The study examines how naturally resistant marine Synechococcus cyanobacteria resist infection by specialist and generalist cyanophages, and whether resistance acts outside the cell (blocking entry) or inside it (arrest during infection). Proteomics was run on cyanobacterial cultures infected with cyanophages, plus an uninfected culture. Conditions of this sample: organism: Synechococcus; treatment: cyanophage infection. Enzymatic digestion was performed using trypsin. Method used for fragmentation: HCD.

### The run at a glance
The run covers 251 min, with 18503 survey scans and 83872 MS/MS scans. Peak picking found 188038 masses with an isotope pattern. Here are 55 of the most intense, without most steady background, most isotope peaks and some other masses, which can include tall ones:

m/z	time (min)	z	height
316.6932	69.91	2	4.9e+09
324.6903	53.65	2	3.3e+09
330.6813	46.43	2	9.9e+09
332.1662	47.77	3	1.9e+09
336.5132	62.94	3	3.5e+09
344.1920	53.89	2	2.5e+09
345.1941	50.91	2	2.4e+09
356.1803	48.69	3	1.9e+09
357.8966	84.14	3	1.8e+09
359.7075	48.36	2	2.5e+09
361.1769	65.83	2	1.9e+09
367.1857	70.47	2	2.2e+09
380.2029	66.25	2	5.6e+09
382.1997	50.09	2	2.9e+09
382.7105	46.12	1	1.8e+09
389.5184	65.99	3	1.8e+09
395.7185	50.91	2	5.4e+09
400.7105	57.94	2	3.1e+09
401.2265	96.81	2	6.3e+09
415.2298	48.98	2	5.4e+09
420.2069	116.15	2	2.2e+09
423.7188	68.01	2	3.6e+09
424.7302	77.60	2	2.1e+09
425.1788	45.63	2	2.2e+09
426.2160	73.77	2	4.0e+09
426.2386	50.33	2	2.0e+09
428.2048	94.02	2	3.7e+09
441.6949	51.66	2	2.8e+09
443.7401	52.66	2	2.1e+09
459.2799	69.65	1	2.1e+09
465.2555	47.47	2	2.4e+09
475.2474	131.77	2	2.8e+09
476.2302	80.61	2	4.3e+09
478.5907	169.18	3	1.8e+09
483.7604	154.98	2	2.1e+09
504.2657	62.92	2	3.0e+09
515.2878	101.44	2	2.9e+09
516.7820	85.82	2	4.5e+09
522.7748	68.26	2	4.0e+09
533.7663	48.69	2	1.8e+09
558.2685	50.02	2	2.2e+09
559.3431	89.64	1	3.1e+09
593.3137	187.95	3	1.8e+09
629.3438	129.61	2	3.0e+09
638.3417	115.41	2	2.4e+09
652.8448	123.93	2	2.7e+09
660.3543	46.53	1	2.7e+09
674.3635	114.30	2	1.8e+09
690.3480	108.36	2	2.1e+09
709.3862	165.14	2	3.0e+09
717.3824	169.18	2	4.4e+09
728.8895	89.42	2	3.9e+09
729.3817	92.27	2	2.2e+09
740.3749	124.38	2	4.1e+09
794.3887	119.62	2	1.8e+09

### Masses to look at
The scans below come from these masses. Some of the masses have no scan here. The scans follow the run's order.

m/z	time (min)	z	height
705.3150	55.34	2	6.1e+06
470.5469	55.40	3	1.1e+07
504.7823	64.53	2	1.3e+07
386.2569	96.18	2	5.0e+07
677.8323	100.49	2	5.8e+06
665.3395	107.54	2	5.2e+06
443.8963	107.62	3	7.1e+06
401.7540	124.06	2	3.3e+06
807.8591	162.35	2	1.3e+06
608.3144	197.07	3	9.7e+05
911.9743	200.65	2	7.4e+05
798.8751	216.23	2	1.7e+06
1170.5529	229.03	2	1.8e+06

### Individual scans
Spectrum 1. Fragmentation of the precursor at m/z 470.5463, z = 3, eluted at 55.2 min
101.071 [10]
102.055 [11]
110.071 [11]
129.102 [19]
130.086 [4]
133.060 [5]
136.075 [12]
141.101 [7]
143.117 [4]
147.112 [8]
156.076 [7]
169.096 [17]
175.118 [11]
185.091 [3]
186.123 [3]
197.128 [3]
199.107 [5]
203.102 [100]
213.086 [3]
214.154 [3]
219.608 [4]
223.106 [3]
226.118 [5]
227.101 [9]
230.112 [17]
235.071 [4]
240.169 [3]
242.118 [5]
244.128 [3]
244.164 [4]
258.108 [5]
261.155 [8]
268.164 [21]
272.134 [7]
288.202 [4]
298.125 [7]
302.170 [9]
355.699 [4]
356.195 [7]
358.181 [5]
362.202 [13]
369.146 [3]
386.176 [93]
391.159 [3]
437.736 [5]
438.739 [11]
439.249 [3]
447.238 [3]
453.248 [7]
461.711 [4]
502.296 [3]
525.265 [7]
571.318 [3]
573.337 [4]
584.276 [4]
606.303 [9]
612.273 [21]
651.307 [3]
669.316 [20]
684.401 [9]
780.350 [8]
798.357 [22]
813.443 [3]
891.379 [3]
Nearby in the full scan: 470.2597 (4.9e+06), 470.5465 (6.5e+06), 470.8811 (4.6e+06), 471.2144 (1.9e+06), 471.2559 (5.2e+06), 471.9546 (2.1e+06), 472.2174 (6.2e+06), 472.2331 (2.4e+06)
Peak labels: 147.112 y1, 261.155 y2, 362.202 y3, 525.265 y4, 669.316 y6, 798.357 y7, 272.134 b2, 386.176 b3, 242.118 b4(2+), 612.273 b5, 129.102 y1-18, 130.086 y1-17, 244.128 y2-17, 651.307 y6-18, 780.350 y7-18, 369.146 b3-17, 298.125 b5-17(2+), 391.159 b7-17(2+), 358.181 a3, 584.276 a5, 102.055 imm. E, 136.075 imm. Y
Hits:
1. RDNPEEGSYTNK 99%

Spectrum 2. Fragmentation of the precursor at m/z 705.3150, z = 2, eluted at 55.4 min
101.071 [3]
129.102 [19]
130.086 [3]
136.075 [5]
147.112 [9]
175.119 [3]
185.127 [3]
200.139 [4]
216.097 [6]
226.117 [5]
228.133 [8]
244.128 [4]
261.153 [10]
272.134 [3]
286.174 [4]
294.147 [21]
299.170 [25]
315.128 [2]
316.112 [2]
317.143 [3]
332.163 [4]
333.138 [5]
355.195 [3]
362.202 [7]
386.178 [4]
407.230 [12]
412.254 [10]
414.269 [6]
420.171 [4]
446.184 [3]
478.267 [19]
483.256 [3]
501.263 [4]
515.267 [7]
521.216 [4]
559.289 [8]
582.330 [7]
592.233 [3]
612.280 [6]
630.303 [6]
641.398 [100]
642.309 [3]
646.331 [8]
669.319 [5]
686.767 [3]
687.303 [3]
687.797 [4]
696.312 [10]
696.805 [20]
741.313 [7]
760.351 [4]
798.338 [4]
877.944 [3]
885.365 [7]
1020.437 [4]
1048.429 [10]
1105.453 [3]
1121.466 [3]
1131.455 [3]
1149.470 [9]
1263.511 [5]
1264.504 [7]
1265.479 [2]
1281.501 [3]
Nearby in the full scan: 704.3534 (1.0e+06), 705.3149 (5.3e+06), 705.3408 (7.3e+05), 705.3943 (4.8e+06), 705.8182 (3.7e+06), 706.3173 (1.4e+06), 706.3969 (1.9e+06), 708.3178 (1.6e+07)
Same neutral mass as scan 1, in a different charge state and at about the same time. Recurring here: scan 1's b2, b3, y1, y2, y3 and y6.
Peak labels: 147.112 y1, 261.153 y2, 362.202 y3, 669.319 y6, 272.134 b2, 386.178 b3, 741.313 b6, 798.338 b7, 885.365 b8, 1048.429 b9, 1149.470 b10, 1263.511 b11, 129.102 y1-18, 130.086 y1-17, 244.128 y2-17, 1121.466 y10-17, 1131.455 b10-18, 1020.437 a9, 696.312 precursor-18(2+), 696.805 precursor-17(2+), 316.112 internal EEG, 136.075 imm. Y, 1264.504 b11 iso1
Hits:
1. RDNPEEGSYTNK 99%

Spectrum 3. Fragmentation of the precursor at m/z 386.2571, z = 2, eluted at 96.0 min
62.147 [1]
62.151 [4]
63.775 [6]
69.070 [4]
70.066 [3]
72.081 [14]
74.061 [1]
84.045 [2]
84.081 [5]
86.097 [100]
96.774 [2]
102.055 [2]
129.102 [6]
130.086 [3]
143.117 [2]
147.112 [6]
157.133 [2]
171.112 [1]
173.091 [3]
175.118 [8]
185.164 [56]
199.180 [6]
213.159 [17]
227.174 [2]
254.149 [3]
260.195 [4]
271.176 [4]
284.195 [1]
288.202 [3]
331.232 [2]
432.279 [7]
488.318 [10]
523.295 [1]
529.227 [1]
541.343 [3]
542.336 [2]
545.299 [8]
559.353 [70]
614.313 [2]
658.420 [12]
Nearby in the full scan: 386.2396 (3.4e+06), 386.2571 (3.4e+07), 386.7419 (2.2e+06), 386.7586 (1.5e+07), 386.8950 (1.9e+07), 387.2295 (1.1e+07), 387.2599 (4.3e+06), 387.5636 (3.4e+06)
Peak labels: 175.118 y1, 288.202 y2, 488.318 y4, 559.353 y5, 658.420 y6, 213.159 b2, 284.195 b3, 271.176 y2-17, 541.343 y5-18, 185.164 a2, 143.117 internal VA-28, 171.112 internal VA, 173.091 internal AT, 72.081 imm. V, 74.061 imm. T, 86.097 imm. L/I
Hits:
1. IVATVLR 75%

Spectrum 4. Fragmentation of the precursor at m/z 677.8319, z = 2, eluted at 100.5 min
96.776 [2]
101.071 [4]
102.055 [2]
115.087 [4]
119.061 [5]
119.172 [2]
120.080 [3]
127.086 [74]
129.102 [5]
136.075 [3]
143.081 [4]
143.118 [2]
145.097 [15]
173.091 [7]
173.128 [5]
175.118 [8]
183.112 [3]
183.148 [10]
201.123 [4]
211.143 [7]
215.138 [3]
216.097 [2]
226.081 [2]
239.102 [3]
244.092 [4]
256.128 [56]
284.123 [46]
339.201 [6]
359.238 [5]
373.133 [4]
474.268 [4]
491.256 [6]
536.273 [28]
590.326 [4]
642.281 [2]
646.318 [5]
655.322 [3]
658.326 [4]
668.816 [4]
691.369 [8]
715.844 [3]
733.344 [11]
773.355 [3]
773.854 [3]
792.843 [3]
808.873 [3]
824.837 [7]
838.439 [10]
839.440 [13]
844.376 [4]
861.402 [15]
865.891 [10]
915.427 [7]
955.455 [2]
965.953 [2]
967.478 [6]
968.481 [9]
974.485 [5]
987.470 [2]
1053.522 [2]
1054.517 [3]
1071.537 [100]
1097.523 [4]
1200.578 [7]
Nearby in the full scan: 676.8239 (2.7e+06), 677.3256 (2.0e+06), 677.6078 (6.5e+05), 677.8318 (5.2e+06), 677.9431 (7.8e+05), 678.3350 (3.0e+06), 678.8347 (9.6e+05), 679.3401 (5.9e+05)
Peak labels: 175.118 y1, 359.238 y3, 474.268 y4, 646.318 y6, 733.344 y7, 861.402 y8, 974.485 y9, 1071.537 y10, 536.273 y10(2+), 1200.578 y11, 284.123 b2, 844.376 y8-17, 1053.522 y10-18, 1054.517 y10-17, 127.086 a1, 256.128 a2, 183.148 internal PI-28, 211.143 internal PI, 216.097 internal QS, 339.201 internal PIQ, 101.071 imm. Q, 102.055 imm. E
Hits:
1. [Carbamidomethyl]-PEPIQSGDDALR 80%

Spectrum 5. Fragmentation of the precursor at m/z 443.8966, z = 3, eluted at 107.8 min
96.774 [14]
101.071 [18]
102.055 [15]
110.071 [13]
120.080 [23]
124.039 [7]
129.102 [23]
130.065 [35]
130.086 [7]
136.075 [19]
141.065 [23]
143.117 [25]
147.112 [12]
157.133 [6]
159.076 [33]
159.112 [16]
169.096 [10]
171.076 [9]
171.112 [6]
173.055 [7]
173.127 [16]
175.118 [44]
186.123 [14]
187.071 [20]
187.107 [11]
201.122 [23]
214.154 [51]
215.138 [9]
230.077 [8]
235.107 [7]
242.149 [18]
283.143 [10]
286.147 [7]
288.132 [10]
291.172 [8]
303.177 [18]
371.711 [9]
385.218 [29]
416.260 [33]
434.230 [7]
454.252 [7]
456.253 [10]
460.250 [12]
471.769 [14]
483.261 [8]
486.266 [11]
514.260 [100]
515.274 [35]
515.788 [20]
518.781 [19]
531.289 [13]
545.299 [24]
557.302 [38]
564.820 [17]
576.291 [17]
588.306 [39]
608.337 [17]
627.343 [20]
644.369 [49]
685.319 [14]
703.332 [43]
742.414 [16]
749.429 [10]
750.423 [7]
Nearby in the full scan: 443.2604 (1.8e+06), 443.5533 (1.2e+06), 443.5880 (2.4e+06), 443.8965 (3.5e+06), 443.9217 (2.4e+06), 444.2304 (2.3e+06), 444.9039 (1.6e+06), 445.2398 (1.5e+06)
Peak labels: 175.118 y1, 303.177 y2, 416.260 y3, 531.289 y4, 588.306 y5, 703.332 y6, 385.218 b3, 514.260 b4, 627.343 b5, 286.147 y2-17, 685.319 y6-18, 486.266 a4, 101.071 imm. Q, 102.055 imm. E
Hits:
1. RLDEIDGDLQR 99%

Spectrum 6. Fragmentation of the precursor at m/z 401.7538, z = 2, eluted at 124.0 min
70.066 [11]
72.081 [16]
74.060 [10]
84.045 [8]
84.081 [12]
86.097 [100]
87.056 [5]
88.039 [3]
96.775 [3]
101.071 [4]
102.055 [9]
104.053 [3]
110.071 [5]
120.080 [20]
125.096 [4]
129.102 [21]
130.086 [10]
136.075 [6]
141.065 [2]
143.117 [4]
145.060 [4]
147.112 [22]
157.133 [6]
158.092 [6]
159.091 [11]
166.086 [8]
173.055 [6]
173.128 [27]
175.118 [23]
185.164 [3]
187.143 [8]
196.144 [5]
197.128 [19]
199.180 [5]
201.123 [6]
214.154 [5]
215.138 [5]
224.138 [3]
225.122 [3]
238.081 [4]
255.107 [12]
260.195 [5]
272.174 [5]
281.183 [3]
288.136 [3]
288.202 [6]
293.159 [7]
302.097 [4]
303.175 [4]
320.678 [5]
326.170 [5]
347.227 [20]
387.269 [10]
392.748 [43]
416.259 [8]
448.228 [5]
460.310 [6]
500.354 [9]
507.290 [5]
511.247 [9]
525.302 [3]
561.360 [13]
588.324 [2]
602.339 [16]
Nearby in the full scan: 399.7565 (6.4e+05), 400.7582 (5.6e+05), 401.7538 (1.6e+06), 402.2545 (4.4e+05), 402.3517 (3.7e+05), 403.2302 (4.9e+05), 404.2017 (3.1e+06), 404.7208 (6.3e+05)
Peak labels: 147.112 y1, 260.195 y2, 347.227 y3, 460.310 y4, 561.360 y5, 281.183 y5(2+), 129.102 y1-18, 130.086 y1-17, 272.174 y5-18(2+), 224.138 b2-18, 225.122 b2-17, 326.170 b3-17, 525.302 b5-18, 101.071 a1, 214.154 a2, 392.748 precursor-18(2+), 74.060 imm. T, 84.045 imm. Q-17, 84.081 imm. K-17, 86.097 imm. L/I
Hits:
1. QLTLSIK 99%

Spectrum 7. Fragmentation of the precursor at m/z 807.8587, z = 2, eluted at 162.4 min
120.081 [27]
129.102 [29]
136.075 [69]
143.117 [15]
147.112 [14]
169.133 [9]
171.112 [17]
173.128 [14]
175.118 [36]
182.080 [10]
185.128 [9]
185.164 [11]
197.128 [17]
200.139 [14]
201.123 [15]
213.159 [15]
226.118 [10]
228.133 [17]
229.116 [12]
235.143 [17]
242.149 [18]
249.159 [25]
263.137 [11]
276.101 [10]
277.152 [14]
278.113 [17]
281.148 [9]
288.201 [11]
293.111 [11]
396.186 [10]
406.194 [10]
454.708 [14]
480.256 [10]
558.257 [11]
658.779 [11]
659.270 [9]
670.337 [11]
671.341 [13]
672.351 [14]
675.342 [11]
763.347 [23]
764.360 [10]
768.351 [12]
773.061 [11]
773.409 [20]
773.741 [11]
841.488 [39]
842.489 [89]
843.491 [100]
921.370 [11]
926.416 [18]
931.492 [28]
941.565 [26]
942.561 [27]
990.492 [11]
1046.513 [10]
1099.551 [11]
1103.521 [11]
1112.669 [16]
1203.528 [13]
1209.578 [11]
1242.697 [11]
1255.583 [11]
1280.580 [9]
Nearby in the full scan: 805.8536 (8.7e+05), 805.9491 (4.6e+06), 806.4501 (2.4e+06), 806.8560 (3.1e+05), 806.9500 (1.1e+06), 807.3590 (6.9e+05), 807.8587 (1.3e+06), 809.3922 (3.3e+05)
Peak labels: 182.080 y1, 281.148 y2, 228.133 b2, 768.351 b7, 926.416 b9, 1203.528 b11, 263.137 y2-18, 396.186 b4-18, 200.139 a2, 136.075 imm. Y
Hits:
1. QVADPQESAYNMVY 80%

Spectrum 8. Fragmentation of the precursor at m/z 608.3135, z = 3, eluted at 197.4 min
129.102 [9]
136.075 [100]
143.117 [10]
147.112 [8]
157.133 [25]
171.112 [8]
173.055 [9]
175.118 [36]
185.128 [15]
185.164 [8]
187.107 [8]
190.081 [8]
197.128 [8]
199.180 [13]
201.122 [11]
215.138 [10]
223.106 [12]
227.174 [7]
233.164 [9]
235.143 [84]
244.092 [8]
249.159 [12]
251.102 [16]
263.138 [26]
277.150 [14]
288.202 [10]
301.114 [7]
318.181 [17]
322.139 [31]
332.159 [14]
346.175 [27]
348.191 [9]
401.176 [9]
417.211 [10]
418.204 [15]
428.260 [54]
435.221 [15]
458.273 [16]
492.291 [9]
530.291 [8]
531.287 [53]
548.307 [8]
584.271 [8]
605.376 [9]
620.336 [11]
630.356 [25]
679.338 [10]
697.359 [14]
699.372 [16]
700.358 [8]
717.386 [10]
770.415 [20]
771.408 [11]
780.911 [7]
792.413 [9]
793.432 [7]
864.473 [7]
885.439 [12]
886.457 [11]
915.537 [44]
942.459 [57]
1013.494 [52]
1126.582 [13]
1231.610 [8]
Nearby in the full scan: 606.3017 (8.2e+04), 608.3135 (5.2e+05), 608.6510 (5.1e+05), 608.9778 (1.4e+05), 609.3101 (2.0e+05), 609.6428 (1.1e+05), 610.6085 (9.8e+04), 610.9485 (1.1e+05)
Peak labels: 175.118 y1, 418.204 y3, 531.287 y4, 630.356 y5, 699.372 y6, 770.415 y7, 885.439 y8, 942.459 y9, 1013.494 y10, 1126.582 y11, 620.336 y12(2+), 780.911 y15(2+), 263.138 b2, 584.271 b5, 697.359 b6, 401.176 y3-17, 332.159 b3-18, 679.338 b6-18, 235.143 a2, 157.133 internal AL-28, 173.055 internal GD, 185.128 internal AL, 187.107 internal VS, 199.180 internal LL-28, 223.106 internal SY-28, 227.174 internal LL, 244.092 internal QD, 251.102 internal SY, 322.139 internal SYA, 348.191 internal YAL, 435.221 internal SYAL, 136.075 imm. Y
Hits:
1. YVSYALLAGDAS[Dehydrated]VLQDR 75%
2. YVSYALLAGD[Dehydrated]ASVLQDR 15%

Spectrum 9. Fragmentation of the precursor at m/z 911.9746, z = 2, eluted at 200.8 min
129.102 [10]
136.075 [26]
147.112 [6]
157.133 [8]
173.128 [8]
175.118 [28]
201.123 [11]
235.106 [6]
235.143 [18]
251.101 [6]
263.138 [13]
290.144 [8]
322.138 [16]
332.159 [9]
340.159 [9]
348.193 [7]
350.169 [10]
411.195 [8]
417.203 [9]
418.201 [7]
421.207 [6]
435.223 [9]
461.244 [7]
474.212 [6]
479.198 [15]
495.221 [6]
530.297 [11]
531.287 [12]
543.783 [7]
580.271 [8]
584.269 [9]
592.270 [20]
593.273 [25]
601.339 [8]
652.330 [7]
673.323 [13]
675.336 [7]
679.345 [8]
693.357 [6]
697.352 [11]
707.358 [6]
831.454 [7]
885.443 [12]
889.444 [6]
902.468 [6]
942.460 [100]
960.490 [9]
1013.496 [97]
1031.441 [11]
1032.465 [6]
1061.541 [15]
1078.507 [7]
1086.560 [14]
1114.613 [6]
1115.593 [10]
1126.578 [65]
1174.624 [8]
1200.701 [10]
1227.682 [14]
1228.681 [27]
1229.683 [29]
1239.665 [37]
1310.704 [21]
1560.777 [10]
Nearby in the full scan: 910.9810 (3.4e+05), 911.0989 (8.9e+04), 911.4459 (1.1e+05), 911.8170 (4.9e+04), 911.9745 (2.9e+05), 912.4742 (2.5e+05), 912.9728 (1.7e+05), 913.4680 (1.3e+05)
Peak labels: 175.118 y1, 290.144 y2, 418.201 y3, 531.287 y4, 885.443 y8, 942.460 y9, 1013.496 y10, 1126.578 y11, 1239.665 y12, 1310.704 y13, 263.138 b2, 350.169 b3, 584.269 b5, 697.352 b6, 332.159 b3-18, 495.221 b4-18, 679.345 b6-18, 235.143 a2, 235.106 internal YA, 251.101 internal SY, 322.138 internal SYA, 348.193 internal YAL, 421.207 internal VSYA, 435.223 internal SYAL, 136.075 imm. Y
Hits:
1. YVSYALLAGD[Dehydrated]ASVLQDR 55%
2. YVSYALLAGDAS[Dehydrated]VLQDR 30%

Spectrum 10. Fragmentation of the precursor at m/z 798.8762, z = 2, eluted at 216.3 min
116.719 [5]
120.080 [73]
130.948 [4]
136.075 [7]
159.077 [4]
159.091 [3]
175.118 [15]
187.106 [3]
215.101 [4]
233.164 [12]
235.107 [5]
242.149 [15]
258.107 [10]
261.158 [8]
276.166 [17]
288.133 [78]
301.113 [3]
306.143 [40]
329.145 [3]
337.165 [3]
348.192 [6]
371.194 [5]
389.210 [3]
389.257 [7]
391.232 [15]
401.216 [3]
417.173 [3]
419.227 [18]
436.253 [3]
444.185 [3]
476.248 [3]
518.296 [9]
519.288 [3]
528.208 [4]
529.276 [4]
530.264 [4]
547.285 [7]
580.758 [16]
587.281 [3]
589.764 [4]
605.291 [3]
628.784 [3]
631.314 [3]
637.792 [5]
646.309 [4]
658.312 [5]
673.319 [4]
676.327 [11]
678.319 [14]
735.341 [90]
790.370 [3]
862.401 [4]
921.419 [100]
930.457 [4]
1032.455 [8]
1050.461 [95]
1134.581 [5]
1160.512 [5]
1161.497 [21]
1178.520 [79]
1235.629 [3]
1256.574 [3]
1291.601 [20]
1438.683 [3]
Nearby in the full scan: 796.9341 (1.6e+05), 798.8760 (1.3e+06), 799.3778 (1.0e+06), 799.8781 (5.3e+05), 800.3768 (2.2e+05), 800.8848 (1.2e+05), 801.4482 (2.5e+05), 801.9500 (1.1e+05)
Peak labels: 175.118 y1, 276.166 y2, 518.296 y4, 678.319 y5, 735.341 y6, 921.419 y7, 1050.461 y8, 1178.520 y9, 589.764 y9(2+), 1291.601 y10, 646.309 y10(2+), 1438.683 y11, 159.077 b2, 306.143 b3, 419.227 b4, 547.285 b5, 676.327 b6, 862.401 b7, 1032.455 y8-18, 1160.512 y9-18, 1161.497 y9-17, 580.758 y9-18(2+), 637.792 y10-17(2+), 288.133 b3-18, 401.216 b4-18, 529.276 b5-18, 530.264 b5-17, 658.312 b6-18, 391.232 a4, 519.288 a5, 233.164 internal FL-28, 235.107 internal SF, 242.149 internal LQ, 258.107 internal QE, 261.158 internal FL, 348.192 internal SFL, 371.194 internal LQE, 444.185 internal QEW, 476.248 internal SFLQ, 120.080 imm. F, 159.091 imm. W
Hits:
1. ASFLQEWGC[Carbamidomethyl]ELTR 99%

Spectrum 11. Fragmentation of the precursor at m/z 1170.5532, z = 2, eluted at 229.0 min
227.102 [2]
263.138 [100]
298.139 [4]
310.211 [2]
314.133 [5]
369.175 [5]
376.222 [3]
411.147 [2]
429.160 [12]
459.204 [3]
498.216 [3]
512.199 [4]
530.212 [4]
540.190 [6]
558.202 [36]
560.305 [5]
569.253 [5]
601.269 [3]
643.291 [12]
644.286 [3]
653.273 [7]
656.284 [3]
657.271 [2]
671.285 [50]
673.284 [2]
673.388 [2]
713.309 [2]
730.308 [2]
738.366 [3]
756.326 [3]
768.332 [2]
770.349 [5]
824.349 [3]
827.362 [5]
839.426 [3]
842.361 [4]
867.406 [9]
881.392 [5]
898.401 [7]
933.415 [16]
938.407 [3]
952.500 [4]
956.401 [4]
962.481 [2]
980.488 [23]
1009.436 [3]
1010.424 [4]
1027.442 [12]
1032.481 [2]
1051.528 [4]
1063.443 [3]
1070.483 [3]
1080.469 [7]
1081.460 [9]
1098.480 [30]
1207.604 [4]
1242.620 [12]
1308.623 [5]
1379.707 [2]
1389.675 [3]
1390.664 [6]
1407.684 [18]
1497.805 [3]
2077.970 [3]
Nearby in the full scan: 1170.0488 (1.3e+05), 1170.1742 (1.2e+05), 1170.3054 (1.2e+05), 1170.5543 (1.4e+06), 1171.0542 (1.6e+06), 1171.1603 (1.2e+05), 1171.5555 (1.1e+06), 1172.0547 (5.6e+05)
Peak labels: 263.138 y2, 376.222 y3, 933.415 y8, 1032.481 y9, 1242.620 y11, 298.139 b3, 498.216 b5, 569.253 b6, 656.284 b7, 842.361 b8, 956.401 b9, 1027.442 b10, 1098.480 b11, 1308.623 b13, 1407.684 b14, 2077.970 b20, 824.349 b8-18, 1009.436 b10-18, 1010.424 b10-17, 1080.469 b11-18, 1081.460 b11-17, 1389.675 b14-18, 1390.664 b14-17, 1070.483 a11, 227.102 internal EP, 310.211 internal PLV, 314.133 internal PDT, 369.175 internal PEAA, 429.160 internal PDTD, 459.204 internal TDEI, 558.202 internal PDTDE, 671.285 internal PDTDEI
Hits:
1. AEPEAASWNAAPLVPDTDEIPF 98%

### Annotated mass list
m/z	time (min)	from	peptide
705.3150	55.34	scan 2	RDNPEEGSYTNK
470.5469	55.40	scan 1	RDNPEEGSYTNK
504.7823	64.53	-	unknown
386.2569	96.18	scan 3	IVATVLR (uncertain)
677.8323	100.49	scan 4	[Carbamidomethyl]-PEPIQSGDDALR (uncertain)
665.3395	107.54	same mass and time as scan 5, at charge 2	RLDEIDGDLQR
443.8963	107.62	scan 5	RLDEIDGDLQR
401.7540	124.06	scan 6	QLTLSIK
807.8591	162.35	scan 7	QVADPQESAYNMVY (uncertain)
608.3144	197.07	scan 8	YVSYALLAGDAS[Dehydrated]VLQDR (site uncertain)
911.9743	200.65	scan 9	YVSYALLAGD[Dehydrated]ASVLQDR (site uncertain)
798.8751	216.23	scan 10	ASFLQEWGC[Carbamidomethyl]ELTR
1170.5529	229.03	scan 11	AEPEAASWNAAPLVPDTDEIPF